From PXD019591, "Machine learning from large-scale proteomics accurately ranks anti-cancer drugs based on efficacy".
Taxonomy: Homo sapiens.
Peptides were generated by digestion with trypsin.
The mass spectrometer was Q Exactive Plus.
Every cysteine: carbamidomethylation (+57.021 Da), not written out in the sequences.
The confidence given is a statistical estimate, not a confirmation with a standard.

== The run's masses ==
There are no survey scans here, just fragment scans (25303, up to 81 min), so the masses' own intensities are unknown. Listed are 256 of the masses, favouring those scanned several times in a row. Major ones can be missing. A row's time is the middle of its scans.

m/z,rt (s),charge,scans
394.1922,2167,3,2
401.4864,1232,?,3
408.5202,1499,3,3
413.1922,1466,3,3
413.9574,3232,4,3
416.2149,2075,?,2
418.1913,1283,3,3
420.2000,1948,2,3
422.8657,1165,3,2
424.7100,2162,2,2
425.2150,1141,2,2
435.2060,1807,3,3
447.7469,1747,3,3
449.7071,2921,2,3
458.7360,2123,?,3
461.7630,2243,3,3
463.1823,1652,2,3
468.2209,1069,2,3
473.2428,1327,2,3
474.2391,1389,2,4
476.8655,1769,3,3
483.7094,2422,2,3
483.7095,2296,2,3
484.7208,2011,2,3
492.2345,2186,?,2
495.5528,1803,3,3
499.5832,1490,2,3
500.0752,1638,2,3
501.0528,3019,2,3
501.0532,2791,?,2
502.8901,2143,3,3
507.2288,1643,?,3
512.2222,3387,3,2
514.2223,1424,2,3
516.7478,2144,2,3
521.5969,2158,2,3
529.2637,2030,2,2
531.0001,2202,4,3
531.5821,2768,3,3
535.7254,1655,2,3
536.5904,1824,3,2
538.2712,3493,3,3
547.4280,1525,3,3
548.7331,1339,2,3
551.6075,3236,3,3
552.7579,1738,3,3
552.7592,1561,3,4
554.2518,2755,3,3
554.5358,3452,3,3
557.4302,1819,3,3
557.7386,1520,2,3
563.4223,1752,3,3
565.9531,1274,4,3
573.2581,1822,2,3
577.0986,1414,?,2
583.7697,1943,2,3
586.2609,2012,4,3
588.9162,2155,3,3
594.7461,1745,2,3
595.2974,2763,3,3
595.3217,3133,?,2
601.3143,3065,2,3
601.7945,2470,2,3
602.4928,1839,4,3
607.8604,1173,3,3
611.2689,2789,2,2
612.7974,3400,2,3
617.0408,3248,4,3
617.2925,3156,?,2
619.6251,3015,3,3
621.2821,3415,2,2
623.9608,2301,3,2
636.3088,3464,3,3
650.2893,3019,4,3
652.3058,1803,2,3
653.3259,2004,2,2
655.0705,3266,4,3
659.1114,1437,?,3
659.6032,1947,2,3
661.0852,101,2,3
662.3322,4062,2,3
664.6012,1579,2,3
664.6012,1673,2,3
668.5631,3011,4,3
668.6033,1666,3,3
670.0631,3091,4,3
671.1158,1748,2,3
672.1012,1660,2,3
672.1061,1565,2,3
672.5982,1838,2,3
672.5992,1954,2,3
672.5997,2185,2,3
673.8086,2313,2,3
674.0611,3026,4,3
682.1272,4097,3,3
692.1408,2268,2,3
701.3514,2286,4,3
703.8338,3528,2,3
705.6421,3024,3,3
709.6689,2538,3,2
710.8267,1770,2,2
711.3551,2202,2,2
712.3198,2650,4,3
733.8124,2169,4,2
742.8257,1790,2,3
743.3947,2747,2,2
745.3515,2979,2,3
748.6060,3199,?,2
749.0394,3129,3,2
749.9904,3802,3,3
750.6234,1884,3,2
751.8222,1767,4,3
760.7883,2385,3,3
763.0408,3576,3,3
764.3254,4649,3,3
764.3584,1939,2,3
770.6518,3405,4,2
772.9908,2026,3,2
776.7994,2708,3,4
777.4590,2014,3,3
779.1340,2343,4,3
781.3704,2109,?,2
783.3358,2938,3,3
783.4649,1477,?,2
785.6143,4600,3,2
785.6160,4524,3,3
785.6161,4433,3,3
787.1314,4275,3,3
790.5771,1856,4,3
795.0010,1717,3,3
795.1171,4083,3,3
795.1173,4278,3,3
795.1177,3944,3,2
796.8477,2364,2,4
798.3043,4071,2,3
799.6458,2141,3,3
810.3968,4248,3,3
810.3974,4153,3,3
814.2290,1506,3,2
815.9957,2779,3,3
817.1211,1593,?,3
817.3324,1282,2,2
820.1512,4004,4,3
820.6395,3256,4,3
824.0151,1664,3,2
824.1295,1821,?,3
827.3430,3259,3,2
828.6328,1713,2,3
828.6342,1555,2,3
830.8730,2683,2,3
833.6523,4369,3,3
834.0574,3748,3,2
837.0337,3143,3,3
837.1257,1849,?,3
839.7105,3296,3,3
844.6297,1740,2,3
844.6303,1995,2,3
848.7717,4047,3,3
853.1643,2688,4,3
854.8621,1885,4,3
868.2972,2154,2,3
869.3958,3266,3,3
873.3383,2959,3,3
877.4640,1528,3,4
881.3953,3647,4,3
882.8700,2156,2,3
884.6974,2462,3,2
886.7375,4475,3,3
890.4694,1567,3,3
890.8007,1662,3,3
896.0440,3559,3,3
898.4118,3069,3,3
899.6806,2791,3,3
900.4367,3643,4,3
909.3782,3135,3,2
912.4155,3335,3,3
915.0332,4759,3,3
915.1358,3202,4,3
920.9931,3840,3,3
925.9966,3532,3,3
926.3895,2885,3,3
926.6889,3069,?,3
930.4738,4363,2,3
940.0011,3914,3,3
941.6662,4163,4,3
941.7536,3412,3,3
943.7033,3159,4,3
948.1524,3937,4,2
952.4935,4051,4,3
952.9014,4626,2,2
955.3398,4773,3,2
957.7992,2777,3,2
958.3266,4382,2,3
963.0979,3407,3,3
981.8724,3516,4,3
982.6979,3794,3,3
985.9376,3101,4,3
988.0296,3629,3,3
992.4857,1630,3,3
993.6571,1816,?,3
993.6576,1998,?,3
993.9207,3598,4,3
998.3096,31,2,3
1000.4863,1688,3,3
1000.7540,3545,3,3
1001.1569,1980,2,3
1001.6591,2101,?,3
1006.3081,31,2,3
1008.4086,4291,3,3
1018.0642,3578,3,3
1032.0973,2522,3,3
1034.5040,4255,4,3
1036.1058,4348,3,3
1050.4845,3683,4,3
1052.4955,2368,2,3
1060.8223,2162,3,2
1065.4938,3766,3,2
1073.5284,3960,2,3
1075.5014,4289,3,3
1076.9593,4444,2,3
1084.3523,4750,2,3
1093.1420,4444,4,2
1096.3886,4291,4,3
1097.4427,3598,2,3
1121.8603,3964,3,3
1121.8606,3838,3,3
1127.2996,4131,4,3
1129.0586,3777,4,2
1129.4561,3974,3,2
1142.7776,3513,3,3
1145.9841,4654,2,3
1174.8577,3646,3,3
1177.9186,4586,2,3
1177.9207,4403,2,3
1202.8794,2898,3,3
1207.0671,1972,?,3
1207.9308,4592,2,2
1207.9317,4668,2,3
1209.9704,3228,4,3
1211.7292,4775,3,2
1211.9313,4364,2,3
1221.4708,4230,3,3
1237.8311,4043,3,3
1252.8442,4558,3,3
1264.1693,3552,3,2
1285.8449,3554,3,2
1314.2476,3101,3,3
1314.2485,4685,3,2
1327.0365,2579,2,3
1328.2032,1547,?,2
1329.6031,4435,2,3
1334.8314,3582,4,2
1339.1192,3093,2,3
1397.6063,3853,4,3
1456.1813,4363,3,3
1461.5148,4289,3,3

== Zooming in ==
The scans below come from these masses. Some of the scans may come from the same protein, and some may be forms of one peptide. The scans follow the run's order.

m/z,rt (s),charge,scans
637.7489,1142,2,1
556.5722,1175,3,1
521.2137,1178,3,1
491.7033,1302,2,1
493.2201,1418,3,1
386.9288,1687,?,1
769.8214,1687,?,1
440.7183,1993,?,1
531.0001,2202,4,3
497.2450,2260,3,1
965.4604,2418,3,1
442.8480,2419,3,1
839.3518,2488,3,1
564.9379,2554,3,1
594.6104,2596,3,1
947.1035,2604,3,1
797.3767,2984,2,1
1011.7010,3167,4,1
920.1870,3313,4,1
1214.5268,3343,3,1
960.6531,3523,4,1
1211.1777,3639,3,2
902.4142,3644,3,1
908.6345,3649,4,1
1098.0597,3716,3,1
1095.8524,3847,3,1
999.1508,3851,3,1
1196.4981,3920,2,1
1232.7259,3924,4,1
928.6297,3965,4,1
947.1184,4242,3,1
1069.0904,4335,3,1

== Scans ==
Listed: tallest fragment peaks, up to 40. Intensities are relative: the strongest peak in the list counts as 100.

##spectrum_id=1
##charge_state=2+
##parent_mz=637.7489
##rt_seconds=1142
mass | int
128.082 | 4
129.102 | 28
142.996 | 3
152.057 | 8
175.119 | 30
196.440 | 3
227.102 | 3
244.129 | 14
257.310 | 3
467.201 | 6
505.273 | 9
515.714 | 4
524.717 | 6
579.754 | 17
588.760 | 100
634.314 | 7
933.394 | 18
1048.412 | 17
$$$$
Identified fragments: 175.12: y1 | 227.10: b2-17 | 244.13: b2 | 467.20: y8-98^2+ | 505.27: y4 | 524.72: y9-98^2+ | 588.76: precursor-98^2+ | 634.31: y5 | 933.39: y8-98 | 1048.41: y9-98
Ranked matches:
* KDS[Phospho]DDEKSDR [very high]

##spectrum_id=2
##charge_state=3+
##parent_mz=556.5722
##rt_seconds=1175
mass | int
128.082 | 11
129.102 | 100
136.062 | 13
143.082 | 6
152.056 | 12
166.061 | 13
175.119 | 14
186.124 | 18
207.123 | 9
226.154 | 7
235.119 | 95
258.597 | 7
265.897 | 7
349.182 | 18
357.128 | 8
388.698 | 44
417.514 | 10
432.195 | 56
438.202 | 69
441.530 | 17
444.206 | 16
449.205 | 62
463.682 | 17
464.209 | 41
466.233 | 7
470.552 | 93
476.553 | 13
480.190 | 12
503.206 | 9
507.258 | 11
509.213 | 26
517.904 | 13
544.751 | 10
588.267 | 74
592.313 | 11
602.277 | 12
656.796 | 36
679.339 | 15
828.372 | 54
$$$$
Identified fragments: 143.08: b2 | 175.12: y1 | 349.18: y3 | 388.70: y7^2+ | 463.68: y8-17^2+ | 464.21: y4 | 509.21: y14^3+ | 592.31: y5 | 679.34: y6
Ranked matches:
* AAPHSSSSS[Phospho]PSKDSSR [very low]
* AAPHS[Phospho]SSSSPSKDSSR [very low]
* AAPHSS[Phospho]SSSPSKDSSR [very low]
* AAPHSSS[Phospho]SSPSKDSSR [very low]
These differ only in where the modification sits.

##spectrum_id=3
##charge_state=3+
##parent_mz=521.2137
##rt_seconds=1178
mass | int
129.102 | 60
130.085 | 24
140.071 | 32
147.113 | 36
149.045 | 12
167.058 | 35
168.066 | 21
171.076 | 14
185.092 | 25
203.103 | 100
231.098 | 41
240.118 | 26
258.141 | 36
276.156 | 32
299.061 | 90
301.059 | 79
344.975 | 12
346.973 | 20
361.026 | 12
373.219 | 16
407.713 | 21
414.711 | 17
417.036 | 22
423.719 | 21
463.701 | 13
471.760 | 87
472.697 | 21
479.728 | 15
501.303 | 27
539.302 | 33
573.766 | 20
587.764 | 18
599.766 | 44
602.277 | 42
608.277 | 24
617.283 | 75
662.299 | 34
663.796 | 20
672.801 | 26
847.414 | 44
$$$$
Identified fragments: 129.10: y1-18 | 130.09: y1-17 | 147.11: y1 | 203.10: y3^2+ | 231.10: b2 | 276.16: y2 | 479.73: y8-18^2+ | 573.77: y10-98^2+ | 617.28: y11-98^2+ | 662.30: y5 | 847.41: y7
Ranked matches:
* TESS[Phospho]TEGKEQEEK [moderate]
* TESST[Phospho]EGKEQEEK [very low]
* TES[Phospho]STEGKEQEEK [very low]
These differ only in where the modification sits.

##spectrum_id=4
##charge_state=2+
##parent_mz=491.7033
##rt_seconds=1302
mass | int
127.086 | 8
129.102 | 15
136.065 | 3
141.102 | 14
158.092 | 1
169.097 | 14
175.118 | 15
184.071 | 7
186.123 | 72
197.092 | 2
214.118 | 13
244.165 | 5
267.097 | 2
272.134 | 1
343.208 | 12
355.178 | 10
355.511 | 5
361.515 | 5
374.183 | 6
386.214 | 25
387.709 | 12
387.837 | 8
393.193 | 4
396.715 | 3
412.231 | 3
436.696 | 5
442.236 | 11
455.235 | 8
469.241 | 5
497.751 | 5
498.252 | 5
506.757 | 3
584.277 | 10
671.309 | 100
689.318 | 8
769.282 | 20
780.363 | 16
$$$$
Identified fragments: 158.09: y1-17 | 175.12: y1 | 186.12: a2 | 197.09: b2-17 | 214.12: b2 | 272.13: y2-17 | 386.21: y3 | 455.24: y4-98 | 584.28: y5-98 | 671.31: y6-98 | 769.28: y6
Ranked matches:
* NVSES[Phospho]PNR [low]

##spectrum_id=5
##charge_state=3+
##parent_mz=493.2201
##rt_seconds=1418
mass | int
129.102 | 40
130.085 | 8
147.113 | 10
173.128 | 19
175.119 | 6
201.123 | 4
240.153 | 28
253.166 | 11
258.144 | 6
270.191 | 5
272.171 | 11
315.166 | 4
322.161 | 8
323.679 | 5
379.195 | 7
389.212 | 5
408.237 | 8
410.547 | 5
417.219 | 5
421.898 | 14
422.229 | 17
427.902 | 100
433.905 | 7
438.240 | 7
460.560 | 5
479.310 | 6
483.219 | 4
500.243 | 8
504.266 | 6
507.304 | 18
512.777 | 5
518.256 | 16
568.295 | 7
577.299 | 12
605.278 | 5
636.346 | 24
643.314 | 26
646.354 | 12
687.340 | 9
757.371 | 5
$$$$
Identified fragments: 129.10: y1-18 | 130.09: y1-17 | 147.11: y1 | 253.17: b2-17 | 258.14: y2-17 | 270.19: b2 | 315.17: y5-17^2+ | 323.68: y5^2+ | 379.20: y6-18^2+ | 389.21: y3 | 460.56: precursor-98^3+ | 500.24: y4-18 | 518.26: y4 | 605.28: b5-98 | 646.35: y5
Ranked matches:
* IRS[Phospho]S[Phospho]VEKENQK [very high]

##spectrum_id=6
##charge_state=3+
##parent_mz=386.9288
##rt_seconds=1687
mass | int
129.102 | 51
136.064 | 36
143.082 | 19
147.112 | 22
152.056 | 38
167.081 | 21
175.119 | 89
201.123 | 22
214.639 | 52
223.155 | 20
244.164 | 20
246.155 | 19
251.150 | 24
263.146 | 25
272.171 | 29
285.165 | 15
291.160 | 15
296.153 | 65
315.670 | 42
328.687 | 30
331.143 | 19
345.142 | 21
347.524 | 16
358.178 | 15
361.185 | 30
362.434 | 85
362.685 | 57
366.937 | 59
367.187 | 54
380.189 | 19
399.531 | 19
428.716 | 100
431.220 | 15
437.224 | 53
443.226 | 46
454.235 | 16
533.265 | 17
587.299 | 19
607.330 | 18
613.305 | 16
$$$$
Identified fragments: no assignments
Ranked matches: no peptide assigned

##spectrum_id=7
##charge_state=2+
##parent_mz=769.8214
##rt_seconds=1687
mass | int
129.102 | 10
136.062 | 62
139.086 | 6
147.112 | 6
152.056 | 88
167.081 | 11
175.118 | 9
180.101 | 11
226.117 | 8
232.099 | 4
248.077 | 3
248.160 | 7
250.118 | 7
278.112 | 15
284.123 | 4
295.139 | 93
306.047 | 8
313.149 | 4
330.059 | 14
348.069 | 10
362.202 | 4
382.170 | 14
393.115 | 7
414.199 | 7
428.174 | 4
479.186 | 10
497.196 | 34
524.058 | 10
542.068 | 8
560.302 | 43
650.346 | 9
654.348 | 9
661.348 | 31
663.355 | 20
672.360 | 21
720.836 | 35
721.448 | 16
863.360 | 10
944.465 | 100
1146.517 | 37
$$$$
Identified fragments: 129.10: y1-18 | 147.11: y1 | 167.08: b2-98 | 226.12: PQ internal | 248.16: y2 | 284.12: DPA internal | 295.14: b3-98 | 313.15: PQS internal | 362.20: y3 | 382.17: b4-98 | 393.12: b3 | 414.20: TPTN internal | 428.17: PQSD internal | 497.20: b5-98 | 560.30: y5 | 661.35: y6 | 720.84: precursor-98^2+ | 944.47: y9 | 1146.52: y11
Ranked matches:
* S[Phospho]PQSDPADTPTNTK [very high]

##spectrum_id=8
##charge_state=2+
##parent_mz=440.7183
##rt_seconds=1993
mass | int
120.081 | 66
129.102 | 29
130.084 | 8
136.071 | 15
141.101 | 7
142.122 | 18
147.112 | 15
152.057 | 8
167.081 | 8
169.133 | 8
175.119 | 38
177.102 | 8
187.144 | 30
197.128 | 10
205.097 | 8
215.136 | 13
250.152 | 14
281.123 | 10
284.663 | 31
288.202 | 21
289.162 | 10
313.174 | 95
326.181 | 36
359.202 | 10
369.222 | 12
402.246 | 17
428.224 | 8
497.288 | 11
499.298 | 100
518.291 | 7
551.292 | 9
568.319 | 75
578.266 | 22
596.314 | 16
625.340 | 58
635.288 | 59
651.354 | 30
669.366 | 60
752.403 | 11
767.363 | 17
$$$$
Identified fragments: 175.12: y1 | 187.14: a2 | 197.13: b2-18 | 215.14: b2 | 250.15: y4^2+ | 284.66: y5-98^2+ | 288.20: y2 | 402.25: y3 | 499.30: y4 | 568.32: y5-98 | 669.37: y6-98
Ranked matches:
* ITS[Phospho]PNIR [very high]

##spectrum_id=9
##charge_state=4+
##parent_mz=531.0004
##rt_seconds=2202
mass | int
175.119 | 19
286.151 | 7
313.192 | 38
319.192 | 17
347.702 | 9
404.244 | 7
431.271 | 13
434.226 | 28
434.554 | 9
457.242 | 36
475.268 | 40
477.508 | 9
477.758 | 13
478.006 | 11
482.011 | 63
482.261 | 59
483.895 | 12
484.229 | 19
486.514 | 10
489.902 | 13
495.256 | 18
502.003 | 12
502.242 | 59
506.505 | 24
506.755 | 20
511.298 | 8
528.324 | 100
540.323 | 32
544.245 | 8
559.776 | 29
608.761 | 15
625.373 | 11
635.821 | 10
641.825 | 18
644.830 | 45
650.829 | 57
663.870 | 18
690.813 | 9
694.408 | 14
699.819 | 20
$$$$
Identified fragments: no assignments
Ranked matches: unknown

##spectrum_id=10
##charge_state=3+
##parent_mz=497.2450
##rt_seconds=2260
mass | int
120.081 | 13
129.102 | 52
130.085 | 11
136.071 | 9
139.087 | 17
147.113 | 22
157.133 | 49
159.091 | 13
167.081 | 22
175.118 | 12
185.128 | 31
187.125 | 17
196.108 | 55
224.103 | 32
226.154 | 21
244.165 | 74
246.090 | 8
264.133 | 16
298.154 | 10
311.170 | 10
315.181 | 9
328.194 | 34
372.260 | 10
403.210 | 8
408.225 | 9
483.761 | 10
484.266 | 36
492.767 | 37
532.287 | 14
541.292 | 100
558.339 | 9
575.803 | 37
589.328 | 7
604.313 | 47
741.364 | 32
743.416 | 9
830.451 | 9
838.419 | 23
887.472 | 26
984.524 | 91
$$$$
Identified fragments: 129.10: y1-18 | 130.09: y1-17 | 147.11: y1 | 157.13: a2 | 159.09: W immonium | 185.13: b2 | 226.15: y2-18 | 244.17: y2 | 311.17: b4-98 | 315.18: WK internal | 372.26: y3 | 408.23: b5-98 | 483.76: y9-18^2+ | 492.77: y9^2+ | 532.29: y10-18^2+ | 541.29: y10^2+ | 558.34: y4 | 575.80: y11-98^2+ | 604.31: y12-98^2+ | 743.42: y6 | 830.45: y7 | 887.47: y8 | 984.52: y9
Ranked matches:
* LAGS[Phospho]PPGSGQWKPK [very high]

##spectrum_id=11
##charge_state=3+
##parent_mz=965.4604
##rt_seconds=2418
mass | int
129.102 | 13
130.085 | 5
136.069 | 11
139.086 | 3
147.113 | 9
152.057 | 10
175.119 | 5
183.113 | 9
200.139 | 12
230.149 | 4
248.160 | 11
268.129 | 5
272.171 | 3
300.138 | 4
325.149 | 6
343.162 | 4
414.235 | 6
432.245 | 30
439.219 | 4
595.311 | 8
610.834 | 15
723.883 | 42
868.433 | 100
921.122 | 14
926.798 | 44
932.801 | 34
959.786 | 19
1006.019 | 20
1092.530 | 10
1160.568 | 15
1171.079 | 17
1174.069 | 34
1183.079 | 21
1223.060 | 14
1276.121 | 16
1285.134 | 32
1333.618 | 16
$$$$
Identified fragments: 129.10: y1-18 | 130.09: y1-17 | 147.11: y1 | 200.14: a2 | 230.15: y2-18 | 248.16: y2 | 325.15: b3-18 | 343.16: b3 | 414.24: y4-18 | 432.25: y4 | 439.22: b4-17 | 595.31: y5 | 610.83: y11^2+ | 723.88: y13^2+ | 932.80: precursor-98^3+ | 959.79: precursor-17^3+ | 1006.02: y18-98^2+ | 1171.08: y21-98^2+ | 1183.08: b21-98^2+ | 1223.06: b21-18^2+ | 1285.13: y23-98^2+
Ranked matches:
* QVDLESNPQNRS[Phospho]PESRPSVVYPSTK [high]

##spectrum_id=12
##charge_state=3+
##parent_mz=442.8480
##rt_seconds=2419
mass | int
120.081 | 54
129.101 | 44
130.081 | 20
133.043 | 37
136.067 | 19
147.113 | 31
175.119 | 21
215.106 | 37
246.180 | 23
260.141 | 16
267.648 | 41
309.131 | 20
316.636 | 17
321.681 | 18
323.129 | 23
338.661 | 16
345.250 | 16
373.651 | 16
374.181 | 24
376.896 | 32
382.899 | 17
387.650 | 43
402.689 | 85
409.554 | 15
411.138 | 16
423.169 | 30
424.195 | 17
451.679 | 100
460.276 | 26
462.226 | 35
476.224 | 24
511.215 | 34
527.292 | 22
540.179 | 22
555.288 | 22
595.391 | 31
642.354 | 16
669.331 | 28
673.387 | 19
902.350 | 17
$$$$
Identified fragments: 120.08: F immonium | 133.04: C(cam) immonium | 323.13: b5^2+ | 338.66: b6-98^2+ | 374.18: b7-98^2+ | 387.65: b6^2+ | 402.69: b8-98^2+ | 411.14: b3 | 423.17: b7^2+ | 451.68: b8^2+ | 476.22: b9-98^2+ | 902.35: b8
Ranked matches:
* SRS[Phospho]PHEAGFCV [low]
* S[Phospho]RSPHEAGFCV [low]
These differ only in where the modification sits.

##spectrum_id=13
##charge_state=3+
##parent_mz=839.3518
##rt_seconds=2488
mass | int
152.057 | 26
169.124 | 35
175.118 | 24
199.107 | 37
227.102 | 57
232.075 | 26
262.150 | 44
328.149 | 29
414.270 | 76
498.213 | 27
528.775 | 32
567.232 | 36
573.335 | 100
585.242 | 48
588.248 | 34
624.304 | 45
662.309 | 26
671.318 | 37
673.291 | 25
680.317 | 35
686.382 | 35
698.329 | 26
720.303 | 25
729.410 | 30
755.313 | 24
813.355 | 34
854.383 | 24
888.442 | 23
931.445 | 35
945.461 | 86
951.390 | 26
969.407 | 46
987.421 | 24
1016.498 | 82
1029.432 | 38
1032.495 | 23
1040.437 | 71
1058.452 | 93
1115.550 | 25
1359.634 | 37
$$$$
Identified fragments: no assignments
Ranked matches: no reliable match

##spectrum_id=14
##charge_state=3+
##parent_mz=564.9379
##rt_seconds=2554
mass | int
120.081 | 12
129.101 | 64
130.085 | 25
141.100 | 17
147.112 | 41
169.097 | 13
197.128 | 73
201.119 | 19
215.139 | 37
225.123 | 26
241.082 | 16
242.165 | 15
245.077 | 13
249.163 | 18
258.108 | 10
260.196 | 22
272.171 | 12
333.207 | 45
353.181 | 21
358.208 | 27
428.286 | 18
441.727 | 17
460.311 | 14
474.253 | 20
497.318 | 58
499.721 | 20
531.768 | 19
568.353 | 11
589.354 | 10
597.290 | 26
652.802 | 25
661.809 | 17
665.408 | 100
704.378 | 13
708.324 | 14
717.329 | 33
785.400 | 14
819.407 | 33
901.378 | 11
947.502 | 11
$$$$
Identified fragments: 129.10: y1-18 | 130.09: y1-17 | 147.11: y1 | 215.14: a2 | 225.12: b2-18 | 260.20: y2 | 353.18: b3-18 | 460.31: y4 | 474.25: y8^2+ | 531.77: y9^2+ | 589.35: y5 | 597.29: y10^2+ | 652.80: y11-18^2+ | 661.81: y11^2+ | 704.38: y6 | 717.33: y12-17^2+ | 819.41: y7 | 947.50: y8
Ranked matches:
* ELQEMDKDDESLIK [very high]

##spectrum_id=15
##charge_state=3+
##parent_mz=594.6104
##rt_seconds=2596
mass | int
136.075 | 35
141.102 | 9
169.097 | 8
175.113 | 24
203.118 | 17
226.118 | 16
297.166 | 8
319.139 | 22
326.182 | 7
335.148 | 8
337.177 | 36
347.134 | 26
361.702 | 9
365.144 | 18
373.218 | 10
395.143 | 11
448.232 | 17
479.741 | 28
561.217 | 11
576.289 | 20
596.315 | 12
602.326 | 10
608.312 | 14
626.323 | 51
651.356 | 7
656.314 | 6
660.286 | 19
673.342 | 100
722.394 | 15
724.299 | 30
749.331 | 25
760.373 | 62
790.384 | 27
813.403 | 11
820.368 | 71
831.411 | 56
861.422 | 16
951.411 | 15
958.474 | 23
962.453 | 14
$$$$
Identified fragments: 226.12: PQ internal | 297.17: b3-98 | 326.18: b7-98^2+ | 335.15: y2 | 337.18: y5^2+ | 361.70: b8-98^2+ | 395.14: b3 | 448.23: y3 | 561.22: b5-18 | 576.29: y4 | 651.36: b7-98 | 656.31: y5-17 | 660.29: b6-18 | 673.34: y5 | 722.39: b8-98 | 749.33: b7 | 760.37: y6 | 813.40: y7-18 | 820.37: b8 | 831.41: y7 | 951.41: b9 | 962.45: y8
Ranked matches:
* ARS[Phospho]PSVAAMASPQLCR [very high]
Another precursor seems to contribute: MVPAGMGAGLER, 2+, precursor 594.80. Ions: 602.33: y6 | 790.38: y8 | 861.42: y9 | 958.47: y10

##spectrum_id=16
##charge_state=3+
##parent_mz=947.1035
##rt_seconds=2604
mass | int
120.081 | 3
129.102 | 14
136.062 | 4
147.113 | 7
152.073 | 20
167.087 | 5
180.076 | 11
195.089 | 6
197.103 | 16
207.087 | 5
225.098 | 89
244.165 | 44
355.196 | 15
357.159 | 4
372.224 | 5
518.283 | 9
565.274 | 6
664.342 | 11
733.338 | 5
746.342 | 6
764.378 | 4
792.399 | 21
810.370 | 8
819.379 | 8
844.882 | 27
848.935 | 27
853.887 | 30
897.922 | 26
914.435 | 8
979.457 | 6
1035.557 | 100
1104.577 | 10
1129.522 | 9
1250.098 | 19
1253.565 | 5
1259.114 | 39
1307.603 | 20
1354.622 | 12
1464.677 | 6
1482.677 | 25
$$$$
Identified fragments: 120.08: F immonium | 129.10: y1-18 | 147.11: y1 | 197.10: a2 | 207.09: b2-18 | 225.10: b2 | 244.17: y2 | 355.20: y3-17 | 357.16: PQM internal | 372.22: y3 | 518.28: y9^2+ | 565.27: PPQQN internal | 664.34: PPQQNV internal | 746.34: b13-98^2+ | 810.37: b14-98^2+ | 853.89: b15-98^2+ | 914.44: precursor-98^3+ | 1035.56: y9 | 1104.58: y10-18 | 1253.57: b11-98 | 1259.11: y22-98^2+ | 1354.62: b12-98
Ranked matches:
* HSPQMS[Phospho]QFQSLTHQSPPQQNVQPK [very low]
* HSPQMSQFQS[Phospho]LTHQSPPQQNVQPK [very low]
* HSPQMSQFQSLTHQS[Phospho]PPQQNVQPK [very low]
* HSPQMSQFQSLT[Phospho]HQSPPQQNVQPK [very low]
These differ only in where the modification sits.

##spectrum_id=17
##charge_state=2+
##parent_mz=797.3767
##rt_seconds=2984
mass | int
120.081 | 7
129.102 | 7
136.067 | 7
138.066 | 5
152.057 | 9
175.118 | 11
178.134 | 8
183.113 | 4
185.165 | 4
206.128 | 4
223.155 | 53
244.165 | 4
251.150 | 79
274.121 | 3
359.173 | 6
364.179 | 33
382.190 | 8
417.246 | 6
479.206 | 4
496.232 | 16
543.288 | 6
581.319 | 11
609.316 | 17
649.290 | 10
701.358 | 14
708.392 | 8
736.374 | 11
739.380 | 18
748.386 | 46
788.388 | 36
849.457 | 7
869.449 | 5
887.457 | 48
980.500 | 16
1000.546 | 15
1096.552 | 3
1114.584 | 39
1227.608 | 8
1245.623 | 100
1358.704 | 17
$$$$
Identified fragments: 175.12: y1 | 223.16: a2 | 251.15: b2 | 359.17: LMN internal | 364.18: b3-18 | 382.19: b3 | 417.25: y3 | 479.21: b4-17 | 496.23: b4 | 543.29: y5-98 | 581.32: a5 | 609.32: b5 | 701.36: y7-98 | 748.39: precursor-98^2+ | 788.39: y8-98 | 887.46: y9-98 | 1000.55: y10-98 | 1114.58: y11-98 | 1245.62: y12-98 | 1358.70: y13-98
Ranked matches:
* HLMNIVSSAGS[Phospho]LER [moderate]
* HLMNIVSS[Phospho]AGSLER [very low]
These differ only in where the modification sits.

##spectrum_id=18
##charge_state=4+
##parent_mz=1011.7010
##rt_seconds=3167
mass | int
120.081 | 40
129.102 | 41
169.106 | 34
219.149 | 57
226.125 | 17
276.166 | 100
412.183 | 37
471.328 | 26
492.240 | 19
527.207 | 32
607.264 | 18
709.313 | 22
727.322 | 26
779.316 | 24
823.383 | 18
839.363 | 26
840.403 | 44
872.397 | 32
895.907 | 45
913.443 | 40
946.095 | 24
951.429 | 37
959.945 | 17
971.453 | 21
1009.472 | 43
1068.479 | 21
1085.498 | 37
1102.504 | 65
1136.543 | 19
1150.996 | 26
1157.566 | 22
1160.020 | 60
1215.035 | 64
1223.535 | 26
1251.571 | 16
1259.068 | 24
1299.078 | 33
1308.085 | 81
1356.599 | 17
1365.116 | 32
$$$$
Identified fragments: 120.08: F immonium | 219.15: a2 | 276.17: y2 | 412.18: PAEN internal | 492.24: y4 | 527.21: PAEND internal | 607.26: y5 | 779.32: y7 | 839.36: y15-98^2+ | 895.91: y16-98^2+ | 959.95: y17-98^2+ | 1009.47: y18-98^2+ | 1102.50: y20-98^2+ | 1136.54: y10 | 1160.02: y21-98^2+ | 1251.57: y11 | 1308.09: y24-98^2+ | 1365.12: y25-98^2+
Ranked matches:
* FVPAENDSILMNPAQDGEVQLS[Phospho]QNDDKTKGDDTDTR [high]

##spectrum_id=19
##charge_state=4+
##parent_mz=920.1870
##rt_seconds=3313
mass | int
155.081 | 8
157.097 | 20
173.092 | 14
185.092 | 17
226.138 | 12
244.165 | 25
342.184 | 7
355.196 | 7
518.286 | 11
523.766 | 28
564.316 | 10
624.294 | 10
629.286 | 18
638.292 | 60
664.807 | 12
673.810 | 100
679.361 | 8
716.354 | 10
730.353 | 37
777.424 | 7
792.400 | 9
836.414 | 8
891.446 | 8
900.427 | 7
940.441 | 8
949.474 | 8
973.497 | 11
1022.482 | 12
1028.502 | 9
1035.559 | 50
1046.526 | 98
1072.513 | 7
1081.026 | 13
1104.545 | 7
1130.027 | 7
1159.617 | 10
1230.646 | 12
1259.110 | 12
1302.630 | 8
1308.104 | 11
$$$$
Identified fragments: 173.09: a2 | 244.17: y2 | 342.18: PLM internal | 355.20: y3-17 | 518.29: y9^2+ | 679.36: PLMIHS internal | 940.44: y16-17^2+ | 973.50: y17-98^2+ | 1022.48: y17^2+ | 1035.56: y9 | 1130.03: y19^2+ | 1259.11: y22-98^2+ | 1302.63: y23-98^2+ | 1308.10: y22^2+
Ranked matches:
* EAPSPLMIHSPQMSQFQSLTHQS[Phospho]PPQQNVQPK [low]
* EAPSPLMIHSPQMSQFQS[Phospho]LTHQSPPQQNVQPK [very low]
These differ only in where the modification sits.

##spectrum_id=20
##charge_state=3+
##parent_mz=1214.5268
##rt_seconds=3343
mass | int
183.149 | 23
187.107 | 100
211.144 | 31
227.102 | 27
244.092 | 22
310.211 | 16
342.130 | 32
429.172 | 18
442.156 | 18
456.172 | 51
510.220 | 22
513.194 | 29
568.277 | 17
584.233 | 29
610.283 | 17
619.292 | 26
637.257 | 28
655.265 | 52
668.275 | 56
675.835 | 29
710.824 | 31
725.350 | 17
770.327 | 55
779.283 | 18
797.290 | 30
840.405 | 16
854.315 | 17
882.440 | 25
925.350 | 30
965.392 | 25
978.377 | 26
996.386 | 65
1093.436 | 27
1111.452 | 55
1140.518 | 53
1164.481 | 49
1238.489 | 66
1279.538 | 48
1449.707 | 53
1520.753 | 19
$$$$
Identified fragments: 183.15: PL-28 internal | 187.11: y2 | 211.14: PL internal | 227.10: EP internal | 244.09: DGA internal | 310.21: PLV internal | 342.13: PDE internal | 456.17: PEGGD internal | 510.22: PAPDE internal | 513.19: PEGGDG internal | 568.28: b7-98 | 619.29: b13-98^2+ | 655.27: y8-18 | 668.28: b13^2+ | 675.84: b14-98^2+ | 770.33: y9 | 996.39: y11-18 | 1093.44: y12-18 | 1111.45: y12 | 1140.52: b12-98 | 1164.48: y13-18 | 1238.49: b12 | 1279.54: y14 | 1449.71: b15-98 | 1520.75: b16-98
Ranked matches:
* SGSGPS[Phospho]LKGEEEPLVASEDGAVDAPAPDEPEGGDGAAP [low]
* SGS[Phospho]GPSLKGEEEPLVASEDGAVDAPAPDEPEGGDGAAP [very low]
* S[Phospho]GSGPSLKGEEEPLVASEDGAVDAPAPDEPEGGDGAAP [very low]
These differ only in where the modification sits.

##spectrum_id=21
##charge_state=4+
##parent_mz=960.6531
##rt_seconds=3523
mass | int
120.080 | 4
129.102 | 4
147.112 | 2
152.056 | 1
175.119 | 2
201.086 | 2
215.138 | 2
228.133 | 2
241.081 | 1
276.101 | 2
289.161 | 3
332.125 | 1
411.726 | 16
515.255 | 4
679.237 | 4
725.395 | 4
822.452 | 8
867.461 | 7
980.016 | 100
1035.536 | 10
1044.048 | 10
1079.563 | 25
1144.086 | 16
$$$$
Identified fragments: 175.12: y1 | 201.09: EA internal | 228.13: NL internal | 289.16: y2 | 411.73: y7^2+ | 515.26: y4 | 725.40: y6 | 822.45: y7 | 867.46: y15^2+ | 980.02: y17^2+ | 1035.54: y18-17^2+ | 1044.05: y18^2+ | 1079.56: y19^2+ | 1144.09: y20^2+
Ranked matches:
* KS[Phospho]AS[Phospho]S[Phospho]ES[Phospho]EAENLEAQPQSTVRPEEIPPIPENR [moderate]

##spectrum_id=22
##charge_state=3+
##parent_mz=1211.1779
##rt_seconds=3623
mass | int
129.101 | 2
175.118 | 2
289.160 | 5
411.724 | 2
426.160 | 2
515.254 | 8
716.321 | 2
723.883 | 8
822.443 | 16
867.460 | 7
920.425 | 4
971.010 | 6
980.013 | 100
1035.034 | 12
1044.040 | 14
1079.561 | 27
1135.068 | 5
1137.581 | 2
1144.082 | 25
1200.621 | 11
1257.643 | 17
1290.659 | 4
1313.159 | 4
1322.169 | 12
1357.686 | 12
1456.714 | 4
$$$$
Identified fragments: 175.12: y1 | 289.16: y2 | 411.72: y7^2+ | 515.25: y4 | 723.88: y12^2+ | 822.44: y7 | 867.46: y15^2+ | 971.01: y17-18^2+ | 980.01: y17^2+ | 1035.03: y18-18^2+ | 1044.04: y18^2+ | 1079.56: y19^2+ | 1135.07: y20-18^2+ | 1144.08: y20^2+ | 1200.62: y21^2+ | 1257.64: y22^2+ | 1290.66: y11 | 1313.16: y23-18^2+ | 1322.17: y23^2+ | 1357.69: y24^2+ | 1456.71: y26-98^2+
Ranked matches:
* S[Phospho]AS[Phospho]SES[Phospho]EAENLEAQPQSTVRPEEIPPIPENR [very low]
* S[Phospho]ASS[Phospho]ES[Phospho]EAENLEAQPQSTVRPEEIPPIPENR [very low]
* SAS[Phospho]S[Phospho]ES[Phospho]EAENLEAQPQSTVRPEEIPPIPENR [very low]
* S[Phospho]AS[Phospho]S[Phospho]ESEAENLEAQPQSTVRPEEIPPIPENR [very low]
These differ only in where the modification sits.

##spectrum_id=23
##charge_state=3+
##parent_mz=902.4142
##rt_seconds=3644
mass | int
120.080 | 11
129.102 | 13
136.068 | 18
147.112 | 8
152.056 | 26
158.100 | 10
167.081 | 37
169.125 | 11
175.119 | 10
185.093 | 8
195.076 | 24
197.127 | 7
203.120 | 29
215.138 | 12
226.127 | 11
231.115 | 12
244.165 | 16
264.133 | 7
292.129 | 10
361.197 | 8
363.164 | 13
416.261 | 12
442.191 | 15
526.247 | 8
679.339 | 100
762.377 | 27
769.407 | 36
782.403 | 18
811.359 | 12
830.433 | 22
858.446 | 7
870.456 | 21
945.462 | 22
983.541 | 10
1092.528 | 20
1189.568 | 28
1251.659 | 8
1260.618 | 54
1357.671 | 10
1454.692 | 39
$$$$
Identified fragments: 120.08: F immonium | 129.10: y1-18 | 147.11: y1 | 203.12: a2 | 231.12: b2 | 244.17: y2 | 769.41: y7 | 870.46: y8 | 983.54: y9
Ranked matches:
* MVGS[Phospho]YGPRPEEYEFLTPVEEAPK [low]
* MVGSYGPRPEEY[Phospho]EFLTPVEEAPK [very low]
* MVGSY[Phospho]GPRPEEYEFLTPVEEAPK [very low]
These differ only in where the modification sits.

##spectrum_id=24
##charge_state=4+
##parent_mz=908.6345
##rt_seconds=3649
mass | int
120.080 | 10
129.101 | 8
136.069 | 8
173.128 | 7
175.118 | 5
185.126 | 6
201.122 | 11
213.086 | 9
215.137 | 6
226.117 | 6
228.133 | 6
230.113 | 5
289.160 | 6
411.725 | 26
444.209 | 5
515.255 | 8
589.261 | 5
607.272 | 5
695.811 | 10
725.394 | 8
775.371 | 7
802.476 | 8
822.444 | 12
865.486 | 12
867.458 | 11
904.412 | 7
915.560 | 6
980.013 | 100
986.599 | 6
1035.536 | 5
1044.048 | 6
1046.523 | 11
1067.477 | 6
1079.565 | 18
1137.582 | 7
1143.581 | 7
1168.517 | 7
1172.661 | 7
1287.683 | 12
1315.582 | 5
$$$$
Identified fragments: 173.13: TV-28 internal | 175.12: y1 | 201.12: TV internal | 226.12: QP internal | 228.13: NL internal | 289.16: y2 | 411.73: y7^2+ | 515.26: y4 | 725.39: y6 | 822.44: y7 | 867.46: y15^2+ | 980.01: y17^2+ | 1035.54: y18-17^2+ | 1044.05: y18^2+ | 1079.57: y19^2+
Ranked matches:
* SAS[Phospho]S[Phospho]ES[Phospho]EAENLEAQPQSTVRPEEIPPIPENR [very low]
* S[Phospho]ASS[Phospho]ES[Phospho]EAENLEAQPQSTVRPEEIPPIPENR [very low]
* S[Phospho]AS[Phospho]SES[Phospho]EAENLEAQPQSTVRPEEIPPIPENR [very low]
* S[Phospho]AS[Phospho]S[Phospho]ESEAENLEAQPQSTVRPEEIPPIPENR [very low]
These differ only in where the modification sits.

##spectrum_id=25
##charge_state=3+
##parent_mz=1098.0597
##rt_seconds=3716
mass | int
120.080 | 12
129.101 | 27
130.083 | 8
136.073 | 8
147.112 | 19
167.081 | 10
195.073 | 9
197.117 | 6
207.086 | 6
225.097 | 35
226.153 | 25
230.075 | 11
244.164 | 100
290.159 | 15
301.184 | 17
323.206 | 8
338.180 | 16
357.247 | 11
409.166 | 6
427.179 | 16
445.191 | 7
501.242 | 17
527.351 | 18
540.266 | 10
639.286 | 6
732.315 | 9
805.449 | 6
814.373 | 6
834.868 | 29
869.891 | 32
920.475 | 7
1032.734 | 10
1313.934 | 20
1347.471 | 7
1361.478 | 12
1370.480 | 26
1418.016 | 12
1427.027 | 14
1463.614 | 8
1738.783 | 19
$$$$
Identified fragments: 120.08: F immonium | 129.10: y1-18 | 130.08: y1-17 | 136.07: Y immonium | 147.11: y1 | 207.09: b2-18 | 225.10: b2 | 226.15: y2-18 | 244.16: y2 | 338.18: b3 | 357.25: y3 | 501.24: b4 | 527.35: y5 | 732.32: y12^2+ | 1347.47: y22-98^2+ | 1463.61: y12
Ranked matches:
* HSIYS[Phospho]S[Phospho]DEDDEDFEMCDHDYDGLLPK [high]

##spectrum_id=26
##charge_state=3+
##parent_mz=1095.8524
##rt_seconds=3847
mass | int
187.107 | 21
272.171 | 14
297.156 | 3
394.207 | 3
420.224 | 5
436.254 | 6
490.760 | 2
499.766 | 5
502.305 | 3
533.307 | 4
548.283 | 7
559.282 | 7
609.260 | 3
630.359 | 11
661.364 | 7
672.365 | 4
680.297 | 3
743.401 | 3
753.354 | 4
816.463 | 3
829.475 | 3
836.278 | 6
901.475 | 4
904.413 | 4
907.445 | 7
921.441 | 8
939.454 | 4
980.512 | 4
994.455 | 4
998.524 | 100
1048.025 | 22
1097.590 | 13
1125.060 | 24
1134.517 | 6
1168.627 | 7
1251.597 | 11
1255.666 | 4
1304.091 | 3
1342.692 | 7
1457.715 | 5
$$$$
Identified fragments: 272.17: y2 | 297.16: PAQ internal | 394.21: PPAQ internal | 420.22: PGPPA internal | 490.76: y10-18^2+ | 499.77: y10^2+ | 548.28: PGPPAQ internal | 559.28: y5 | 672.37: y6 | 743.40: y7 | 836.28: b8-17 | 901.48: y9 | 939.45: b10-98 | 980.51: y10-18 | 998.52: y10 | 1048.03: y21^2+ | 1097.59: y11 | 1125.06: y23^2+ | 1168.63: y12 | 1255.67: y13 | 1342.69: y14 | 1457.72: y15
Ranked matches:
* QSS[Phospho]PSTNAALPGPPAQLMDSSAVPGTALGTEPR [low]
* QS[Phospho]SPSTNAALPGPPAQLMDSSAVPGTALGTEPR [very low]
* QSSPS[Phospho]TNAALPGPPAQLMDSSAVPGTALGTEPR [very low]
* QSSPST[Phospho]NAALPGPPAQLMDSSAVPGTALGTEPR [very low]
These differ only in where the modification sits.

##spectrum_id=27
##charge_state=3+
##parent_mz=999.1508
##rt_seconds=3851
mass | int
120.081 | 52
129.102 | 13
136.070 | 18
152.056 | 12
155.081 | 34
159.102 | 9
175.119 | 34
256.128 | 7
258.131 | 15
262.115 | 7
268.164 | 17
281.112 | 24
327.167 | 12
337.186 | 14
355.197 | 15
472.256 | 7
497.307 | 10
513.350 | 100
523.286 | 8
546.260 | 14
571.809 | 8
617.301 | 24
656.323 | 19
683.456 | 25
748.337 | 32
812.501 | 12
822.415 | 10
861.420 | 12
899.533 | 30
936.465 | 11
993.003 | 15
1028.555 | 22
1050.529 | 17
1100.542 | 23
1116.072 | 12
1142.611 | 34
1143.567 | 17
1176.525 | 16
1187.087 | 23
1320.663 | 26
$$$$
Identified fragments: 120.08: F immonium | 155.08: PG internal | 175.12: y1 | 268.16: GLP internal | 337.19: b4-18 | 355.20: b4 | 513.35: y4 | 571.81: y10^2+ | 683.46: y6 | 812.50: y7 | 822.42: y15-98^2+ | 899.53: y8 | 936.47: y17-98^2+ | 993.00: y18-98^2+ | 1028.56: y9 | 1050.53: y19-98^2+ | 1142.61: y10 | 1143.57: y21-98^2+ | 1187.09: y22-98^2+ | 1320.66: y25-98^2+
Ranked matches:
* SGLPGLSSVDINNFGDS[Phospho]INESEGIPLKR [very high]

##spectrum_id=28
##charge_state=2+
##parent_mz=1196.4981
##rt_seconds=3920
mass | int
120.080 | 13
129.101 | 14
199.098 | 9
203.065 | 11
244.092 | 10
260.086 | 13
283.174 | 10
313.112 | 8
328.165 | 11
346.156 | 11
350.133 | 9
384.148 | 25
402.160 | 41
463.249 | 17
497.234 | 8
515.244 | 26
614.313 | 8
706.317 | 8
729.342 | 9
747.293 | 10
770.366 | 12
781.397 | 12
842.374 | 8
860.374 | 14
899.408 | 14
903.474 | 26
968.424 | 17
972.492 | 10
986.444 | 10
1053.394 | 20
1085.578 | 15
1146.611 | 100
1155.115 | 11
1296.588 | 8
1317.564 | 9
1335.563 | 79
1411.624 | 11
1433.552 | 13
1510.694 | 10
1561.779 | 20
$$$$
Identified fragments: 120.08: F immonium | 203.07: y2-98 | 244.09: GDA internal | 260.09: b3 | 283.17: PGK internal | 313.11: b4-18 | 328.17: MVP internal | 350.13: y3-98 | 384.15: b5-18 | 402.16: b5 | 497.23: b6-18 | 515.24: b6 | 614.31: b7 | 729.34: b8 | 842.37: b9-18 | 860.37: b9 | 1053.39: y9-98 | 1335.56: y12-98 | 1433.55: y12
Ranked matches:
* SGDAAIVDMVPGKPMCVESFS[Phospho]D [moderate]
* SGDAAIVDMVPGKPMCVES[Phospho]FSD [very low]
These differ only in where the modification sits.

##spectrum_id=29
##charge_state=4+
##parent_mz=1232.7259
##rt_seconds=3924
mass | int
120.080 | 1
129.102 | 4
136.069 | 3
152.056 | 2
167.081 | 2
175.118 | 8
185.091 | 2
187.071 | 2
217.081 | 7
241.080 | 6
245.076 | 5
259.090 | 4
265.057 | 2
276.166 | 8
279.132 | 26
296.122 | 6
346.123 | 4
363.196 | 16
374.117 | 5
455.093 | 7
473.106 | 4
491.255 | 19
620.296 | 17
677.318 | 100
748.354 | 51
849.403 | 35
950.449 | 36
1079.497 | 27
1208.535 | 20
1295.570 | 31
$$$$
Identified fragments: no assignments
Ranked matches: no peptide assigned

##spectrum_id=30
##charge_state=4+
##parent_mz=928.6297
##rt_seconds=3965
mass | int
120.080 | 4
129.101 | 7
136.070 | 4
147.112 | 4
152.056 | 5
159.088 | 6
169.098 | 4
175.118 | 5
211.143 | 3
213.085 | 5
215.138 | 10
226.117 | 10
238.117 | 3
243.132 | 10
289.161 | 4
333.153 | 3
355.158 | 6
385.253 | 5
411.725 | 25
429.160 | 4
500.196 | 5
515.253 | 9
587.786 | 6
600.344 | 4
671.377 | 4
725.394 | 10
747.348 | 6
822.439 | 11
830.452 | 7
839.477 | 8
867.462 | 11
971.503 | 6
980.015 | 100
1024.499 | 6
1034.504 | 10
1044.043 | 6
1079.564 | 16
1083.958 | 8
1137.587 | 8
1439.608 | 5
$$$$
Identified fragments: 175.12: y1 | 211.14: IP internal | 215.14: LE-28 internal | 226.12: QP internal | 243.13: LE internal | 289.16: y2 | 411.73: y7^2+ | 515.25: y4 | 725.39: y6 | 822.44: y7 | 867.46: y15^2+ | 971.50: y17-17^2+ | 980.02: y17^2+ | 1044.04: y18^2+ | 1079.56: y19^2+
Ranked matches:
* S[Phospho]AS[Phospho]S[Phospho]ES[Phospho]EAENLEAQPQSTVRPEEIPPIPENR [moderate]

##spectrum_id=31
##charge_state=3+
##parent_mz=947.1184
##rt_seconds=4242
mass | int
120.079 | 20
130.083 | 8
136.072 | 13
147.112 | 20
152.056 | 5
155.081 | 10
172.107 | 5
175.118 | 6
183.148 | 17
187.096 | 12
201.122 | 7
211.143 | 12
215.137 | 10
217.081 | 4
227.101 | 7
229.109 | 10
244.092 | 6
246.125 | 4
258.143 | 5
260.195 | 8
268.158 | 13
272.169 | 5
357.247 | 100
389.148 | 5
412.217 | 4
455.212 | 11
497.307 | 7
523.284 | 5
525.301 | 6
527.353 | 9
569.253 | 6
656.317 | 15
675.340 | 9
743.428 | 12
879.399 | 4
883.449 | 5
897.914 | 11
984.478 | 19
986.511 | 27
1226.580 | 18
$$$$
Identified fragments: 120.08: F immonium | 147.11: y1 | 155.08: PG internal | 183.15: LP-28 internal | 201.12: LS internal | 211.14: LP internal | 217.08: ES internal | 244.09: NE internal | 258.14: b3 | 260.20: y2 | 357.25: y3 | 412.22: b5 | 497.31: a6 | 525.30: b6 | 527.35: y5 | 743.43: y7 | 986.51: y9
Ranked matches:
* SGLPGLSSVDINNFGDS[Phospho]INESEGIPLK [low]
* SGLPGLSS[Phospho]VDINNFGDSINESEGIPLK [very low]
* SGLPGLS[Phospho]SVDINNFGDSINESEGIPLK [very low]
These differ only in where the modification sits.

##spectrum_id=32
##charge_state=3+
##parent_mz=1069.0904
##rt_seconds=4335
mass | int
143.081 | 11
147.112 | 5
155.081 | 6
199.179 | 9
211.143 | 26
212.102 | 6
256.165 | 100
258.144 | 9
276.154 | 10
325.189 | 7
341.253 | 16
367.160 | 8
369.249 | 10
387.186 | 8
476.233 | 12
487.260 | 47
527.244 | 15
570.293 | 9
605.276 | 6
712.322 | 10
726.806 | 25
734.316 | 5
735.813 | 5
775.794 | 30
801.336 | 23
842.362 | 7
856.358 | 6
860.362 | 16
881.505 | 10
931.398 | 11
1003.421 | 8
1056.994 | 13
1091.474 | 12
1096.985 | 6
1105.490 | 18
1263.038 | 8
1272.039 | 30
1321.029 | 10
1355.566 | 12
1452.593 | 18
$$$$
Identified fragments: 143.08: b2 | 147.11: y1 | 212.10: PGG internal | 256.17: b3 | 258.14: y2-18 | 276.15: y2 | 341.25: a4 | 369.25: b4 | 387.19: y3-18 | 476.23: y4 | 527.24: PGGLSD internal | 605.28: y5 | 734.32: y6 | 775.79: y14-98^2+ | 860.36: y8-98 | 931.40: y9-98
Ranked matches:
* AALIPGGLSDGQFYS[Phospho]PPES[Phospho]EAGS[Phospho]EEAEEK [very low]
* AALIPGGLS[Phospho]DGQFYS[Phospho]PPESEAGS[Phospho]EEAEEK [very low]
* AALIPGGLS[Phospho]DGQFYSPPES[Phospho]EAGS[Phospho]EEAEEK [very low]
* AALIPGGLSDGQFY[Phospho]S[Phospho]PPESEAGS[Phospho]EEAEEK [very low]
These differ only in where the modification sits.

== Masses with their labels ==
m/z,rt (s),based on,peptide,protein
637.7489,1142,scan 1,KDS[Phospho]DDEKSDR,GAPVD1
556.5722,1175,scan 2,AAPHSSSSS[Phospho]PSKDSSR (only a guess),"GAPVD1, if the peptide is right"
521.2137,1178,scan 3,TESS[Phospho]TEGKEQEEK (site uncertain),MATR3
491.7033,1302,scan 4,NVSES[Phospho]PNR (uncertain),"PPIG, if the peptide is right"
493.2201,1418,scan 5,IRS[Phospho]S[Phospho]VEKENQK,PPIG
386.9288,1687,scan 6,unknown,-
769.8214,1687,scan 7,S[Phospho]PQSDPADTPTNTK,MKI67
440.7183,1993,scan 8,ITS[Phospho]PNIR,TCF20
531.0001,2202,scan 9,unknown,-
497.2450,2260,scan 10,LAGS[Phospho]PPGSGQWKPK,TPRN
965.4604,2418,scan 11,QVDLESNPQNRS[Phospho]PESRPSVVYPSTK,HELZ
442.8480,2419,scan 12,SRS[Phospho]PHEAGFCV (site uncertain),RBM12
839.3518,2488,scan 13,unknown,-
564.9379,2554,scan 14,ELQEMDKDDESLIK,ARHGDIB
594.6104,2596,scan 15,ARS[Phospho]PSVAAMASPQLCR,MPST
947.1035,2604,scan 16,HSPQMS[Phospho]QFQSLTHQSPPQQNVQPK (site uncertain),BRD4
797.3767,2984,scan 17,HLMNIVSSAGS[Phospho]LER (site uncertain),DOCK7
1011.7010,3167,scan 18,FVPAENDSILMNPAQDGEVQLS[Phospho]QNDDKTKGDDTDTR,TP53BP1
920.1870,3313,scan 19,EAPSPLMIHSPQMSQFQSLTHQS[Phospho]PPQQNVQPK (only a guess),"BRD4, if the peptide is right"
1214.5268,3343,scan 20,SGSGPS[Phospho]LKGEEEPLVASEDGAVDAPAPDEPEGGDGAAP (site uncertain),SPN
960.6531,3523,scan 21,KS[Phospho]AS[Phospho]S[Phospho]ES[Phospho]EAENLEAQPQSTVRPEEIPPIPENR (uncertain),"PPIG, if the peptide is right"
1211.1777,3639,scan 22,S[Phospho]AS[Phospho]SES[Phospho]EAENLEAQPQSTVRPEEIPPIPENR (site uncertain),PPIG
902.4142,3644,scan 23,MVGS[Phospho]YGPRPEEYEFLTPVEEAPK (site uncertain),ARHGDIB
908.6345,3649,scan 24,SAS[Phospho]S[Phospho]ES[Phospho]EAENLEAQPQSTVRPEEIPPIPENR (site uncertain),PPIG
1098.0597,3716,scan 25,HSIYS[Phospho]S[Phospho]DEDDEDFEMCDHDYDGLLPK,MYB
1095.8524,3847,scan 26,QSS[Phospho]PSTNAALPGPPAQLMDSSAVPGTALGTEPR (site uncertain),RAD54L2
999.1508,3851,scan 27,SGLPGLSSVDINNFGDS[Phospho]INESEGIPLKR,MKI67
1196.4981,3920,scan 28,SGDAAIVDMVPGKPMCVESFS[Phospho]D (site uncertain),EEF1A1 (or a close relative)
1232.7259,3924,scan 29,unknown,-
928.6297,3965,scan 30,S[Phospho]AS[Phospho]S[Phospho]ES[Phospho]EAENLEAQPQSTVRPEEIPPIPENR (uncertain),"PPIG, if the peptide is right"
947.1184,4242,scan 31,SGLPGLSSVDINNFGDS[Phospho]INESEGIPLK (site uncertain),MKI67
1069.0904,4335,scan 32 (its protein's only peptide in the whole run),AALIPGGLSDGQFYS[Phospho]PPES[Phospho]EAGS[Phospho]EEAEEK (only a guess),"STARD3NL, if the peptide is right (rests on one peptide)"

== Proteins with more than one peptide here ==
- Scans 5, 22 and 24: 2 peptides of Peptidyl-prolyl cis-trans isomerase G (PPIG, Q13427). These scans cover residues 254-284 and 714-724 of its 754 residues. Scans 4, 21 and 30 may belong here too.
- Scans 7, 27 and 31: 3 peptides of Proliferation marker protein Ki-67 (MKI67, P46013). These scans cover residues 476-503 and 1861-1874 of its 3256 residues.
- Scans 14 and 23: 2 peptides of Rho GDP-dissociation inhibitor 2 (ARHGDIB, P52566). These scans cover residues 34-47 and 142-164 of its 201 residues.